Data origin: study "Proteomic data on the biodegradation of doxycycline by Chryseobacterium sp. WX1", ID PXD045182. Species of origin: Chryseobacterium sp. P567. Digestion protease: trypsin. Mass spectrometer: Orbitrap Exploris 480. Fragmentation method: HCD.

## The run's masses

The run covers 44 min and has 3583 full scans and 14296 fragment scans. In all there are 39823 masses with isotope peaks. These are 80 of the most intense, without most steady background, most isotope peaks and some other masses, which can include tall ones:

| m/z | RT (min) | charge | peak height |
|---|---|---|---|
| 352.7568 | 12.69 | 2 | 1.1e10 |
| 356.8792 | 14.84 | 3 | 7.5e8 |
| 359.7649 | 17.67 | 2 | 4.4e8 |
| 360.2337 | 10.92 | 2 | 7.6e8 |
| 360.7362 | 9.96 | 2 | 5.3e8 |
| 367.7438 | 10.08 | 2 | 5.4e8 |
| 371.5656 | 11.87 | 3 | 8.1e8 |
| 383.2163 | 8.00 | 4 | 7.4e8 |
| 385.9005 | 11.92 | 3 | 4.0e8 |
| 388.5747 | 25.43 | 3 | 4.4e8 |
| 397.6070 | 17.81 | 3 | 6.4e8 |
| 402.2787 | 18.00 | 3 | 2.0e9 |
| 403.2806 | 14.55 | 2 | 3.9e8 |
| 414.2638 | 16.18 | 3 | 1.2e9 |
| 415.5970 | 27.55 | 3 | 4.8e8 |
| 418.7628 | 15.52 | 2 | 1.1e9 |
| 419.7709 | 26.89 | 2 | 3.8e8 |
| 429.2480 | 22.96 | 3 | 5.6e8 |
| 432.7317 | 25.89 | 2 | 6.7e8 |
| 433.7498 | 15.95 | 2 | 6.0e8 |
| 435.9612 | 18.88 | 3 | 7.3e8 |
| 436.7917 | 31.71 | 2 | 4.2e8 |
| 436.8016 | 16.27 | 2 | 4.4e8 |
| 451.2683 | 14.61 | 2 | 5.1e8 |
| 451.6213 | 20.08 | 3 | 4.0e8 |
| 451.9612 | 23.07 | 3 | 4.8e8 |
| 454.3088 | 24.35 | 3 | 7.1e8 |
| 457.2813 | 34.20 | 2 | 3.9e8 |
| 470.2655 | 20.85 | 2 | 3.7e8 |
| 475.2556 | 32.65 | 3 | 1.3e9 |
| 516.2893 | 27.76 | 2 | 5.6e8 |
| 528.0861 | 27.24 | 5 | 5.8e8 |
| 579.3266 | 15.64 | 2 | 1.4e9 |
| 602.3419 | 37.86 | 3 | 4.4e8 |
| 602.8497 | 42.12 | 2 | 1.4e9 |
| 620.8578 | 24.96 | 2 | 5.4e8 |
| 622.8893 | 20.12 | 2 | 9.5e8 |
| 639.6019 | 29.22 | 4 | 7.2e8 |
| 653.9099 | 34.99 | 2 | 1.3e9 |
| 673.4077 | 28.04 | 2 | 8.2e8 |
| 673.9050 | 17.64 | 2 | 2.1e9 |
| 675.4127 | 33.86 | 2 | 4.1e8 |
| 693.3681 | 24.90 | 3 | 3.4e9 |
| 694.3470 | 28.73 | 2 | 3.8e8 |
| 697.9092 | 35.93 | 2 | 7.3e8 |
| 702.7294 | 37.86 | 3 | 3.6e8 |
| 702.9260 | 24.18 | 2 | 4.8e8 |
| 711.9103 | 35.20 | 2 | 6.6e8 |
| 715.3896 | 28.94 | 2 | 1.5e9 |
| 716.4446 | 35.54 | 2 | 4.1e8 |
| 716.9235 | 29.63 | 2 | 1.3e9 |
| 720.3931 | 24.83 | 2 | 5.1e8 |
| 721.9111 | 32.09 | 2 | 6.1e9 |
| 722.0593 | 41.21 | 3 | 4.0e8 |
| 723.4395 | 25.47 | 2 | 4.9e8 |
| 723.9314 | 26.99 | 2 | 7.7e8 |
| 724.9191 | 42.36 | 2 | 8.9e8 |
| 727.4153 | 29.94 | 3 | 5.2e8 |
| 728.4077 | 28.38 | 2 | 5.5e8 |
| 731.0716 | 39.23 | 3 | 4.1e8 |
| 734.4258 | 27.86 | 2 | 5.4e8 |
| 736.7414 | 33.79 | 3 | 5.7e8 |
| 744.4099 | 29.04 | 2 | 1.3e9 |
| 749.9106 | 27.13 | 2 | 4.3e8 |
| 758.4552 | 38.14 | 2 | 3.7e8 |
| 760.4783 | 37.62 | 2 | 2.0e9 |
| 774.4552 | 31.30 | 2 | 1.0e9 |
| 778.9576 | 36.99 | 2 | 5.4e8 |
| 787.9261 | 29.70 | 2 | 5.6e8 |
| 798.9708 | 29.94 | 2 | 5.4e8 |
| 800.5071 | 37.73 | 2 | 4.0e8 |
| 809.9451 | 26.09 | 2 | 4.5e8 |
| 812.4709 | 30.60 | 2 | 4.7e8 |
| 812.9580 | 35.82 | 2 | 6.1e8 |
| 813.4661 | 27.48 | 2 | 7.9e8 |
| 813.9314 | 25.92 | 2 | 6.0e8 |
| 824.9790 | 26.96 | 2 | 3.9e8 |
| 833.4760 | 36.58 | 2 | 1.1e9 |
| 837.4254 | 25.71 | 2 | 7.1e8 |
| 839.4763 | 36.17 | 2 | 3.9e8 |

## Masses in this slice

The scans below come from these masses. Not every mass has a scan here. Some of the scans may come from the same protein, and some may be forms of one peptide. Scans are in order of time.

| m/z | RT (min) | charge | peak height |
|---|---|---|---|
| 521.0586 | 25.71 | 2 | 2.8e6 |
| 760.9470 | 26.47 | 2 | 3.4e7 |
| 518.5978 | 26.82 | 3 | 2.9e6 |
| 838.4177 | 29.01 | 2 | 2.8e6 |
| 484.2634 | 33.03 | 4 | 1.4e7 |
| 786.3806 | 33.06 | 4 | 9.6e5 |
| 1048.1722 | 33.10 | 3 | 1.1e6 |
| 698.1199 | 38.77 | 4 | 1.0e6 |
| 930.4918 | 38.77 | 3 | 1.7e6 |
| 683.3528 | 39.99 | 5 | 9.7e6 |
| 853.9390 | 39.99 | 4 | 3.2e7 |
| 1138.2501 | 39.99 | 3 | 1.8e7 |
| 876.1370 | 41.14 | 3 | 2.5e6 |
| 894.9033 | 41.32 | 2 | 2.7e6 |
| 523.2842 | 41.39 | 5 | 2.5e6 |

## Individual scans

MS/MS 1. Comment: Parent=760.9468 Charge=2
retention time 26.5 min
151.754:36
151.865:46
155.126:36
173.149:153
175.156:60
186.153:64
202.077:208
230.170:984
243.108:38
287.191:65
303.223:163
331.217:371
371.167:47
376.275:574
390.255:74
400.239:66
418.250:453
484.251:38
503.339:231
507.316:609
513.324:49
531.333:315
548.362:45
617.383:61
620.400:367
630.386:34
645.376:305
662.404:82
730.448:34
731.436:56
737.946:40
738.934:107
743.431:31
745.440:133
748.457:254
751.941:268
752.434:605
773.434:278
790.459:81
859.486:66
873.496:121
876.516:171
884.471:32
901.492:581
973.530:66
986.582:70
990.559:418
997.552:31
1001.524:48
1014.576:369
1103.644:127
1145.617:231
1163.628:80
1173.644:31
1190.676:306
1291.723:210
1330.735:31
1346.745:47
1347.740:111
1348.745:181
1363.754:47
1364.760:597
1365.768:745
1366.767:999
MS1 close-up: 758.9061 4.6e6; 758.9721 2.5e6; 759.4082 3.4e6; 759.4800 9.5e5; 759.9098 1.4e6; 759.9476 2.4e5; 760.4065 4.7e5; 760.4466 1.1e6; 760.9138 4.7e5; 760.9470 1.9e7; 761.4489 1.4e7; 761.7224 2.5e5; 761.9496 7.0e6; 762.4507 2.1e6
Top candidate: [TMT6plex]-TSINQQIMK[TMT6plex]
Reliability: very strong
Source protein: TonB-dependent siderophore receptor (EU348_10515, A0A411DMP3, Chryseobacterium indologenes)
Explained peaks: y1 +K[TMT6plex] = 376.275; y2 +M = 507.316; y3 +I = 620.400; y4 +Q = 748.457; y5 +Q = 876.516; y6 +N = 990.559; y7 +I = 1103.644; y8 +S = 1190.676; b1 +[TMT6plex]-T = 331.217; b2 +S = 418.250; b3 +I = 531.333; b4 +N = 645.376; b5 +Q = 773.434; b6 +Q = 901.492; b7 +I = 1014.576; b8 +M = 1145.617; y4-H2O = 730.448; y4-NH3 = 731.436; y5-NH3 = 859.486; y6-NH3 = 973.530; y8-NH3 = 1173.644; b2-H2O = 400.239; b3-H2O = 513.324; b6-NH3 = 884.471; b7-NH3 = 997.552; a1 = 303.223; a2 = 390.255; a3 = 503.339; a4 = 617.383; a5 = 745.440; a6 = 873.496; a7 = 986.582; parent-H2O²⁺ = 751.941; parent-NH3²⁺ = 752.434; internal NQ = 243.108; internal NQQ = 371.167; internal INQQ = 484.251; cleaved tag = 230.170

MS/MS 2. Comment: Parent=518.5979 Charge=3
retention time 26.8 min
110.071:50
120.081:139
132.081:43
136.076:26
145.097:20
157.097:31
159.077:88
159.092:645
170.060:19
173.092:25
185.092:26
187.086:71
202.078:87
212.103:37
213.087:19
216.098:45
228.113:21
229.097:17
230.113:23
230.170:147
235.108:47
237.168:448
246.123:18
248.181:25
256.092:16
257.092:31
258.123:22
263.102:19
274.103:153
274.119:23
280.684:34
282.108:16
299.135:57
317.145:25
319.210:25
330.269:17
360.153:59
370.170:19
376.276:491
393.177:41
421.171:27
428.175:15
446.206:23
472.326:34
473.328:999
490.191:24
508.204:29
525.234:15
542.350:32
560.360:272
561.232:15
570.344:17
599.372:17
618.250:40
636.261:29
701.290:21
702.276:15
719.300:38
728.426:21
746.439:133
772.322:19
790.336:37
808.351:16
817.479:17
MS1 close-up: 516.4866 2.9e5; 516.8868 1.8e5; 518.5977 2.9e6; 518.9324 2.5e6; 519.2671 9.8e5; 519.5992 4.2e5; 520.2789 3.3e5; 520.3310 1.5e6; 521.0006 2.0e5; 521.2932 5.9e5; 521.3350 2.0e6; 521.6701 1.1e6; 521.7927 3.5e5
Top candidate: TGDFSQTAWSPK[TMT6plex]
Reliability: very strong
Source protein: TonB-dependent siderophore receptor (EU348_10515, A0A411DMP3, Chryseobacterium indologenes)
Explained peaks: y1 +K[TMT6plex] = 376.276; y2 +P = 473.328; y2²⁺ = 237.168; y3 +S = 560.360; y3²⁺ = 280.684; y4 +W = 746.439; y5 +A = 817.479; b2 +TG = 159.077; b3 +D = 274.103; b4 +F = 421.171; b5 +S = 508.204; b6 +Q = 636.261; b8 +TA = 808.351; y3-H2O = 542.350; y4-H2O = 728.426; b3-H2O = 256.092; b5-H2O = 490.191; b6-H2O = 618.250; b7-H2O = 719.300; b8-H2O = 790.336; a4 = 393.177; internal TA-CO = 145.097; internal SP-CO = 157.097; internal TA = 173.092; internal SP = 185.092; internal QT-H2O = 212.103; internal SQ = 216.098; internal QT = 230.113; internal FS = 235.108; internal WS-CO = 246.123; internal AW = 258.123; internal DF = 263.102; internal WS = 274.119; internal SQT-H2O = 299.135; internal SQT = 317.145; internal TAWS = 446.206; imm(F) = 120.081; imm(W) = 159.092; cleaved tag = 230.170

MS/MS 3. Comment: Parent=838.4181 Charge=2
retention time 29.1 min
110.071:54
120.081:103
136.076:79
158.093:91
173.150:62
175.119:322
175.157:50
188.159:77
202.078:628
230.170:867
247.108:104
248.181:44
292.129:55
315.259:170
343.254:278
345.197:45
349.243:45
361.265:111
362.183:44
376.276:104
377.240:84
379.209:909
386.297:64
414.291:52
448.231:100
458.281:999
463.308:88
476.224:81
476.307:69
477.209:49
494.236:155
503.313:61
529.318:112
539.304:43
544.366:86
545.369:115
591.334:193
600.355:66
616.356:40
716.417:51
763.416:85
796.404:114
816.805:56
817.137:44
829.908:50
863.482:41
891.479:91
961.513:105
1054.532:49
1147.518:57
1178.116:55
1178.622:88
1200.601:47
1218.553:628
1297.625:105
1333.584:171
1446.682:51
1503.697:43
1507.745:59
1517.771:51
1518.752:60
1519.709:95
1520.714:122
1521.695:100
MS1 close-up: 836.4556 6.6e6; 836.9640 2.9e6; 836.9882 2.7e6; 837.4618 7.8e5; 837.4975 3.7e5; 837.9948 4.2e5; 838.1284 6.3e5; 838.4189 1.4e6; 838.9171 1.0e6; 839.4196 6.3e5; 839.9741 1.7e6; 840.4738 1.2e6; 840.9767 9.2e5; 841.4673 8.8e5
Top candidate: [TMT6plex]-LN[Deamidated]AAYQYQN[Deamidated]GFR
Reliability: very strong
Source protein: TonB-dependent siderophore receptor (EU348_10515, A0A411DMP3, Chryseobacterium indologenes)
Explained peaks: y1 +R = 175.119; y3 +GF = 379.209; y4 +N[Deamidated] = 494.236; y9 = 1147.518; y10 +A = 1218.553; y11 +N[Deamidated] = 1333.584; b1 +[TMT6plex]-L = 343.254; b2 +N[Deamidated] = 458.281; b3 +A = 529.318; b4 +A = 600.355; b5 +Y = 763.416; b6 +Q = 891.479; b7 +Y = 1054.532; b9 +QN[Deamidated] = 1297.625; y1-NH3 = 158.093; y3-NH3 = 362.183; y4-H2O = 476.224; y4-NH3 = 477.209; a1 = 315.259; a6 = 863.482; parent-NH3²⁺ = 829.908; internal YQ = 292.129; imm(F) = 120.081; imm(Y) = 136.076; cleaved tag = 230.170

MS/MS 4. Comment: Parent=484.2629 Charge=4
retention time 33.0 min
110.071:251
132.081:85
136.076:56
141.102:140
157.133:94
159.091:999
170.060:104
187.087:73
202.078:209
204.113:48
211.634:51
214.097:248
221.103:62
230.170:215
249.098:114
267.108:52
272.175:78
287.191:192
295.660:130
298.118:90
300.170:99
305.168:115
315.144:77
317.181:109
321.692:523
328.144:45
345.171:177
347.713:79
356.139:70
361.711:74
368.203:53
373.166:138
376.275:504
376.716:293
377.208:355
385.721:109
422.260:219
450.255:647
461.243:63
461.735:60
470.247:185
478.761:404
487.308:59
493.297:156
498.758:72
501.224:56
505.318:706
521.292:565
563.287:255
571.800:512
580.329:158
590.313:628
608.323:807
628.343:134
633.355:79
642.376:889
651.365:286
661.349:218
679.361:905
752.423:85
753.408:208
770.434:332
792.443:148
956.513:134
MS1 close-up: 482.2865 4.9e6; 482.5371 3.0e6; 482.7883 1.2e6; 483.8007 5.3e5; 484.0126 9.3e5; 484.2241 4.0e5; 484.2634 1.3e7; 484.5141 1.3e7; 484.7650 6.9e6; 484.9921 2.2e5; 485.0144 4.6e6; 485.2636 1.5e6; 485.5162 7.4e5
Top candidate: [TMT6plex]-GYASAIWWQHQ[Deamidated]K[TMT6plex]
Reliability: very strong
Source protein: GNAT family N-acetyltransferase (EU348_10545, A0A411DMJ9, Chryseobacterium indologenes)
Explained peaks: y1 +K[TMT6plex] = 376.275; y2 +Q[Deamidated] = 505.318; y3 +H = 642.376; y3²⁺ = 321.692; y4 +Q = 770.434; y4²⁺ = 385.721; y5 +W = 956.513; y5²⁺ = 478.761; y6²⁺ +W = 571.800; y7²⁺ +I = 628.343; b1 +[TMT6plex]-G = 287.191; b2 +Y = 450.255; b3 +A = 521.292; b4 +S = 608.323; b5 +A = 679.361; b6 +I = 792.443; y2-H2O = 487.308; y4-H2O = 752.423; y4-NH3 = 753.408; y4-NH3²⁺ = 377.208; y5-NH3²⁺ = 470.247; y6-NH3²⁺ = 563.287; b4-H2O = 590.313; b5-H2O = 661.349; a2 = 422.260; a3 = 493.297; a4 = 580.329; a5 = 651.365; internal HQ[Deamidated] = 267.108; internal IW-CO = 272.175; internal IW = 300.170; internal WQ = 315.144; internal WW-CO = 345.171; internal WW = 373.166; internal WWQ = 501.224; imm(H) = 110.071; imm(Y) = 136.076; imm(W) = 159.091; cleaved tag = 230.170

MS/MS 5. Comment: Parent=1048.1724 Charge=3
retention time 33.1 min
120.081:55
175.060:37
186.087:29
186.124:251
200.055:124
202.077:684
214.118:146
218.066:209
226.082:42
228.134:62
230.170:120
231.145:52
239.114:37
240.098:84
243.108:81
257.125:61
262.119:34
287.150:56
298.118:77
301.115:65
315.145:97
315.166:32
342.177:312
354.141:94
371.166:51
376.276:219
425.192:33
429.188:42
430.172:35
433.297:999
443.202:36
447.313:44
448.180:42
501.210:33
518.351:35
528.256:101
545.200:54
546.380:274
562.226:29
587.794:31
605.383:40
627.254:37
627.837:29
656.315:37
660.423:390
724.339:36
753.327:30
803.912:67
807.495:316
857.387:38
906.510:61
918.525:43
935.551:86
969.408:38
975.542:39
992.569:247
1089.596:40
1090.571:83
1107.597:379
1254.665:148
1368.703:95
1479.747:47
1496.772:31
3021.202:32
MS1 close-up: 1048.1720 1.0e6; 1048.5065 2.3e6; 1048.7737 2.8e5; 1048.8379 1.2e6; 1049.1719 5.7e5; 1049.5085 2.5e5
Top candidate: NVQWQNSEASSTSVQQNFNGEFNIGK[TMT6plex]
Reliability: very strong
Source protein: TonB-dependent siderophore receptor (EU348_10515, A0A411DMP3, Chryseobacterium indologenes)
Explained peaks: y1 +K[TMT6plex] = 376.276; y2 +G = 433.297; y3 +I = 546.380; y4 +N = 660.423; y5 +F = 807.495; y8 +NGE = 1107.597; y9 +F = 1254.665; y9²⁺ = 627.837; y10 +N = 1368.703; y11 +Q = 1496.772; b2 +NV = 214.118; b3 +Q = 342.177; b4 +W = 528.256; b5 +Q = 656.315; b7 +NS = 857.387; y6-H2O = 918.525; y7-H2O = 975.542; y8-H2O = 1089.596; y8-NH3 = 1090.571; y11-NH3 = 1479.747; y12-H2O²⁺ = 803.912; b6-NH3 = 753.327; b8-NH3 = 969.408; a2 = 186.124; internal VQ = 228.134; internal QN = 243.108; internal QQ = 257.125; internal NF = 262.119; internal QW-CO = 287.150; internal NGE = 301.115; internal QW = 315.145; internal SVQ = 315.166; internal QQN = 371.166; internal WQN = 429.188; internal QWQ = 443.202; internal FNGE = 448.180; imm(F) = 120.081; cleaved tag = 230.170

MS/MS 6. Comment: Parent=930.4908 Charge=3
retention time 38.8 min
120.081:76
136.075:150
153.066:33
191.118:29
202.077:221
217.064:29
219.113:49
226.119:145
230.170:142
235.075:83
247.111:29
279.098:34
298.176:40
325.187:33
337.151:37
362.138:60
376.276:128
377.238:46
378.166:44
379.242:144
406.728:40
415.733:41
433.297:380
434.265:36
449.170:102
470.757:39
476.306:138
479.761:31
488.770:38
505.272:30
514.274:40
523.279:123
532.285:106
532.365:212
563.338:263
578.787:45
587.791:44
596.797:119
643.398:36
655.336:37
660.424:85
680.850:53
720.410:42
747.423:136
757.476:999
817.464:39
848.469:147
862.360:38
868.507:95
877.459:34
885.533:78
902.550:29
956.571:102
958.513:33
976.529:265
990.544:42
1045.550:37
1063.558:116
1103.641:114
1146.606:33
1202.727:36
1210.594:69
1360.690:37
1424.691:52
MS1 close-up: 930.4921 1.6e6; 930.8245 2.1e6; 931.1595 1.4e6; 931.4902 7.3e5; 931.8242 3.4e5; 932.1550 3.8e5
Top candidate: [TMT6plex]-FVSPSTQSM[Oxidation]VDYVFAQPQVGK[TMT6plex]
Reliability: very strong
Source protein: GNAT family N-acetyltransferase (EU348_10545, A0A411DMJ9, Chryseobacterium indologenes)
Explained peaks: y1 +K[TMT6plex] = 376.276; y2 +G = 433.297; y3 +V = 532.365; y4 +Q = 660.424; y5 +P = 757.476; y5²⁺ = 379.242; y6 +Q = 885.533; y7 +A = 956.571; y8 +F = 1103.641; b1 +[TMT6plex]-F = 377.238; b2 +V = 476.306; b3 +S = 563.338; b5 +PS = 747.423; b6 +T = 848.469; b7 +Q = 976.529; b8 +S = 1063.558; b9 +M[Oxidation] = 1210.594; b11 +VD = 1424.691; y4-NH3 = 643.398; y6-NH3 = 868.507; b7-H2O = 958.513; b8-H2O = 1045.550; b9-CH4SO = 1146.606; b11-CH4SO = 1360.690; internal FA-CO = 191.118; internal SM[Oxidation]-H2O = 217.064; internal FA = 219.113; internal QP = 226.119; internal SM[Oxidation] = 235.075; internal M[Oxidation]V = 247.111; internal DY = 279.098; internal PQV = 325.187; internal M[Oxidation]VD = 362.138; internal VDY = 378.166; internal SM[Oxidation]VD = 449.170; imm(F) = 120.081; imm(Y) = 136.075; cleaved tag = 230.170

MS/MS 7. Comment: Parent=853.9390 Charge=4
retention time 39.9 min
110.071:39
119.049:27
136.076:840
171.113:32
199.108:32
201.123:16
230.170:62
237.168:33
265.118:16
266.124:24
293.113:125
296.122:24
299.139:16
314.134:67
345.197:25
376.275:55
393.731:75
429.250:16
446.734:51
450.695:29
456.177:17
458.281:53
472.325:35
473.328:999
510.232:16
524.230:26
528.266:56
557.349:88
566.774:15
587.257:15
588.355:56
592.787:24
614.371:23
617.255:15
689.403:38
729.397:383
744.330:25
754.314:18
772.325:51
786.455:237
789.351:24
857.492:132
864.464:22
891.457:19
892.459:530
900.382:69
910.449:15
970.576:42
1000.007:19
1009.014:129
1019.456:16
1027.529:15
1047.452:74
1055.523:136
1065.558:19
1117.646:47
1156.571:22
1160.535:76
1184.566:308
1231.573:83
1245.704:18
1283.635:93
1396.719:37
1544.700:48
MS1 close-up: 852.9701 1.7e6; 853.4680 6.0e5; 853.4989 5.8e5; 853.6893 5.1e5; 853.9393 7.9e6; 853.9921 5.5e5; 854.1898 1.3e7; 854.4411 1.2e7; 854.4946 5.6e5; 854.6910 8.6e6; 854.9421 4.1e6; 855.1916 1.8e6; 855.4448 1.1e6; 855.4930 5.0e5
Top candidate: [TMT6plex]-DIVGDYYEVLPTDYGTHQFIAPTDPK[TMT6plex]
Reliability: very strong
Source protein: GNAT family N-acetyltransferase (EU348_10545, A0A411DMJ9, Chryseobacterium indologenes)
Explained peaks: y1 +K[TMT6plex] = 376.275; y2 +P = 473.328; y2²⁺ = 237.168; y3 +D = 588.355; y4 +T = 689.403; y5 +P = 786.455; y5²⁺ = 393.731; y6 +A = 857.492; y6²⁺ = 429.250; y7 +I = 970.576; y8 +F = 1117.646; y9 +Q = 1245.704; y16²⁺ = 1009.014; y17²⁺ +L = 1065.558; b1 +[TMT6plex]-D = 345.197; b2 +I = 458.281; b3 +V = 557.349; b4 +G = 614.371; b5 +D = 729.397; b6 +Y = 892.459; b7 +Y = 1055.523; b8 +E = 1184.566; b9 +V = 1283.635; b10 +L = 1396.719; y16-H2O²⁺ = 1000.007; a6 = 864.464; a7 = 1027.529; a8 = 1156.571; internal PT-CO = 171.113; internal PT = 199.108; internal YE-CO = 265.118; internal HQ = 266.124; internal YE = 293.113; internal PTD-H2O = 296.122; internal PTD = 314.134; internal YYE = 456.177; imm(H) = 110.071; imm(Y) = 136.076; cleaved tag = 230.170

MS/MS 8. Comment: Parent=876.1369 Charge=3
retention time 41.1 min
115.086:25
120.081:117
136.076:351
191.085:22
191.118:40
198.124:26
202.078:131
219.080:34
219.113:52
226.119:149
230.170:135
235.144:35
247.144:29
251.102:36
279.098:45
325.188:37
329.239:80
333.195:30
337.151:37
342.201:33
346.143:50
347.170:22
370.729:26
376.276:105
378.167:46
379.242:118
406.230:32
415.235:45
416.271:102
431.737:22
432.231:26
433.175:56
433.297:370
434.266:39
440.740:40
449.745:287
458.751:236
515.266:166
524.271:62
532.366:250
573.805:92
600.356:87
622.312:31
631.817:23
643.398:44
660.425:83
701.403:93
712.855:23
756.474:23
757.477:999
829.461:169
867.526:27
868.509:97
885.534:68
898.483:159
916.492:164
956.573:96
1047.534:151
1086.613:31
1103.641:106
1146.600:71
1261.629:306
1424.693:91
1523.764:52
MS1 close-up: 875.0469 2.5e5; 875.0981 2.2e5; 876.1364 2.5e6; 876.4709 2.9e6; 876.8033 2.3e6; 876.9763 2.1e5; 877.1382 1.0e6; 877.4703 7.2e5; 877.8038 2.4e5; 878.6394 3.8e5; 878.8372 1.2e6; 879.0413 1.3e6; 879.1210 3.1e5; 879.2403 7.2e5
Relative to scan 6, the neutral mass is about 163.06 Da lighter. Shared peaks include scan 6's y2, y3, y4, y5, y5²⁺, y6, y7 and y8. Moved by the same mass: scan 6's b9 to 1047.534 (b8 here), b11 to 1261.629 (b10 here).
Top candidate: [TMT6plex]-VSPSTQSMVDYVFAQPQVGK[TMT6plex]
Reliability: very strong
Source protein: GNAT family N-acetyltransferase (EU348_10545, A0A411DMJ9, Chryseobacterium indologenes)
Explained peaks: y1 +K[TMT6plex] = 376.276; y2 +G = 433.297; y3 +V = 532.366; y4 +Q = 660.425; y5 +P = 757.477; y5²⁺ = 379.242; y6 +Q = 885.534; y7 +A = 956.573; y8 +F = 1103.641; b1 +[TMT6plex]-V = 329.239; b2 +S = 416.271; b4 +PS = 600.356; b5 +T = 701.403; b6 +Q = 829.461; b7 +S = 916.492; b8 +M = 1047.534; b9 +V = 1146.600; b10 +D = 1261.629; b11 +Y = 1424.693; b12 +V = 1523.764; y4-NH3 = 643.398; y5-NH3²⁺ = 370.729; y6-NH3 = 868.509; y8-NH3 = 1086.613; b7-H2O = 898.483; internal SM-CO = 191.085; internal FA-CO = 191.118; internal QP-CO = 198.124; internal SM = 219.080; internal FA = 219.113; internal QP = 226.119; internal VF = 247.144; internal DY-CO = 251.102; internal DY = 279.098; internal PQV = 325.188; internal MVD = 346.143; internal FAQ = 347.170; internal VDY = 378.167; internal SMVD = 433.175; imm(F) = 120.081; imm(Y) = 136.076; cleaved tag = 230.170

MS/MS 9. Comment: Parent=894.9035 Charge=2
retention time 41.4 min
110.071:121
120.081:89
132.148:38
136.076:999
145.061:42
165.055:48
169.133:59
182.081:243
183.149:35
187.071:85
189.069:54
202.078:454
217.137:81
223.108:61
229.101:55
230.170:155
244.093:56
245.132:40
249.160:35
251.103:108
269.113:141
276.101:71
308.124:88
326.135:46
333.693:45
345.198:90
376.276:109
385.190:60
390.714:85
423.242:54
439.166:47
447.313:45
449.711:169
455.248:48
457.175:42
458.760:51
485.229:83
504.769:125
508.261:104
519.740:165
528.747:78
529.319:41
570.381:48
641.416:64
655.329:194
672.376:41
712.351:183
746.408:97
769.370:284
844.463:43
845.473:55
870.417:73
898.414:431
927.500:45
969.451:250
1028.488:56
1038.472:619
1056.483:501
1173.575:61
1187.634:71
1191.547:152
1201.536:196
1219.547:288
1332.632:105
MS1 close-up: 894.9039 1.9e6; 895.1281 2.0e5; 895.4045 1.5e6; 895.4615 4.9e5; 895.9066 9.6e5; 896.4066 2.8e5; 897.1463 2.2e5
Top candidate: [TMT6plex]-DYFGGEASYLMGSY
Reliability: very strong
Source protein: TonB-dependent siderophore receptor (EU348_10515, A0A411DMP3, Chryseobacterium indologenes)
Explained peaks: y1 +Y = 182.081; y2 +S = 269.113; y3 +G = 326.135; y4 +M = 457.175; b1 +[TMT6plex]-D = 345.198; b2 +Y = 508.261; b3 +F = 655.329; b4 +G = 712.351; b5 +G = 769.370; b6 +E = 898.414; b7 +A = 969.451; b8 +S = 1056.483; b9 +Y = 1219.547; b10 +L = 1332.632; y2-H2O = 251.103; y3-H2O = 308.124; y4-H2O = 439.166; b8-H2O = 1038.472; b9-H2O = 1201.536; a6 = 870.417; a8 = 1028.488; a9 = 1191.547; internal GS = 145.061; internal GE = 187.071; internal MG = 189.069; internal LM-CO = 217.137; internal GGE = 244.093; internal LM = 245.132; internal MGS = 276.101; imm(F) = 120.081; imm(Y) = 136.076; cleaved tag = 230.170

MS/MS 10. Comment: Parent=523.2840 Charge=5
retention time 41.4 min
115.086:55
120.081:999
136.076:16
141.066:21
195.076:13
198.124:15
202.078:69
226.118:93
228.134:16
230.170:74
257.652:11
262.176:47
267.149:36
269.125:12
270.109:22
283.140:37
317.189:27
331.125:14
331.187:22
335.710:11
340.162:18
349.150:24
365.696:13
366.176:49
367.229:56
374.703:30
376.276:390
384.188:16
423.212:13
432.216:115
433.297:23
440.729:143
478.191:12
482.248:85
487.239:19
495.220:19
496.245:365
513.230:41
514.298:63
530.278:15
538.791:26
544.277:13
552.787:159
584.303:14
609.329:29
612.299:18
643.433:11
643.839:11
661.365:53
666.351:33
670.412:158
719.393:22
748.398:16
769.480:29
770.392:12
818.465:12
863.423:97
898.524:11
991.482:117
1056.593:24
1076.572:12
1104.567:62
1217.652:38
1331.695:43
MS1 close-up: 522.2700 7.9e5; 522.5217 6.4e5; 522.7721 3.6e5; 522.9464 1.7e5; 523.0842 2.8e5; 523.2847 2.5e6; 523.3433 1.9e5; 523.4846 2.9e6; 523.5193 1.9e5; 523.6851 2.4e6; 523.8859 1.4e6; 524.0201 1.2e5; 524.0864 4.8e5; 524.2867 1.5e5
Top candidate: [TMT6plex]-HFFSDQLINPQGTEVFFK[TMT6plex]
Reliability: very strong
Source protein: GNAT family N-acetyltransferase (EU348_10545, A0A411DMJ9, Chryseobacterium indologenes)
Explained peaks: y1 +K[TMT6plex] = 376.276; y2²⁺ +F = 262.176; y3 +F = 670.412; y3²⁺ = 335.710; y4 +V = 769.480; y5 +E = 898.524; y7 +GT = 1056.593; b1 +[TMT6plex]-H = 367.229; b2 +F = 514.298; b2²⁺ = 257.652; b3 +F = 661.365; b3²⁺ = 331.187; b4 +S = 748.398; b4²⁺ = 374.703; b5 +D = 863.423; b5²⁺ = 432.216; b6 +Q = 991.482; b6²⁺ = 496.245; b7 +L = 1104.567; b7²⁺ = 552.787; b8 +I = 1217.652; b8²⁺ = 609.329; b9 +N = 1331.695; b9²⁺ = 666.351; b4-H2O²⁺ = 365.696; b5-H2O²⁺ = 423.212; b6-H2O²⁺ = 487.239; b7-NH3²⁺ = 544.277; b11-NH3²⁺ = 770.392; a7 = 1076.572; internal PQ-CO = 198.124; internal PQ = 226.118; internal IN = 228.134; internal PQG = 283.140; internal SDQ = 331.125; internal NPQ = 340.162; internal PQGT = 384.188; internal FSDQ = 478.191; internal PQGTE = 513.230; internal PQGTEV = 612.299; imm(F) = 120.081; cleaved tag = 230.170

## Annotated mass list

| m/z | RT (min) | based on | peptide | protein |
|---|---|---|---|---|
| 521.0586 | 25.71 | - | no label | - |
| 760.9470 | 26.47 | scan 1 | [TMT6plex]-TSINQQIMK[TMT6plex] | TonB-dependent siderophore receptor (A0A411DMP3) |
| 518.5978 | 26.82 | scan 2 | TGDFSQTAWSPK[TMT6plex] | TonB-dependent siderophore receptor (A0A411DMP3) |
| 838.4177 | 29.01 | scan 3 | [TMT6plex]-LN[Deamidated]AAYQYQN[Deamidated]GFR | TonB-dependent siderophore receptor (A0A411DMP3) |
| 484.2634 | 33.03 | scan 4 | [TMT6plex]-GYASAIWWQHQ[Deamidated]K[TMT6plex] | GNAT family N-acetyltransferase (A0A411DMJ9) |
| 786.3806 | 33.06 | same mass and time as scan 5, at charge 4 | NVQWQNSEASSTSVQQNFNGEFNIGK[TMT6plex] | TonB-dependent siderophore receptor (A0A411DMP3) |
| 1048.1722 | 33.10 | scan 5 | NVQWQNSEASSTSVQQNFNGEFNIGK[TMT6plex] | TonB-dependent siderophore receptor (A0A411DMP3) |
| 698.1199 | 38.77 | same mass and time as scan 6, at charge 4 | [TMT6plex]-FVSPSTQSM[Oxidation]VDYVFAQPQVGK[TMT6plex] | GNAT family N-acetyltransferase (A0A411DMJ9) |
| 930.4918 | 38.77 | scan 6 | [TMT6plex]-FVSPSTQSM[Oxidation]VDYVFAQPQVGK[TMT6plex] | GNAT family N-acetyltransferase (A0A411DMJ9) |
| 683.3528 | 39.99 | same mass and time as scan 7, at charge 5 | [TMT6plex]-DIVGDYYEVLPTDYGTHQFIAPTDPK[TMT6plex] | GNAT family N-acetyltransferase (A0A411DMJ9) |
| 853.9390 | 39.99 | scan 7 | [TMT6plex]-DIVGDYYEVLPTDYGTHQFIAPTDPK[TMT6plex] | GNAT family N-acetyltransferase (A0A411DMJ9) |
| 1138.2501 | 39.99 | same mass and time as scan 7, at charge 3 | [TMT6plex]-DIVGDYYEVLPTDYGTHQFIAPTDPK[TMT6plex] | GNAT family N-acetyltransferase (A0A411DMJ9) |
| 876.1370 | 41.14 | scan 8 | [TMT6plex]-VSPSTQSMVDYVFAQPQVGK[TMT6plex] | GNAT family N-acetyltransferase (A0A411DMJ9) |
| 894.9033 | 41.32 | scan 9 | [TMT6plex]-DYFGGEASYLMGSY | TonB-dependent siderophore receptor (A0A411DMP3) |
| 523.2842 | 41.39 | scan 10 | [TMT6plex]-HFFSDQLINPQGTEVFFK[TMT6plex] | GNAT family N-acetyltransferase (A0A411DMJ9) |

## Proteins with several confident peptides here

- Scans 1, 2, 3, 5 and 9: 5 peptides of TonB-dependent siderophore receptor (EU348_10515, A0A411DMP3, Chryseobacterium indologenes). These scans cover residues 145-153, 250-263, 286-297, 422-447 and 569-580 of its 822 residues.
- Scans 4, 6, 7, 8 and 10: 5 peptides of GNAT family N-acetyltransferase (EU348_10545, A0A411DMJ9, Chryseobacterium indologenes). These scans cover residues 319-330, 591-608, 690-715 and 718-738 of its 802 residues.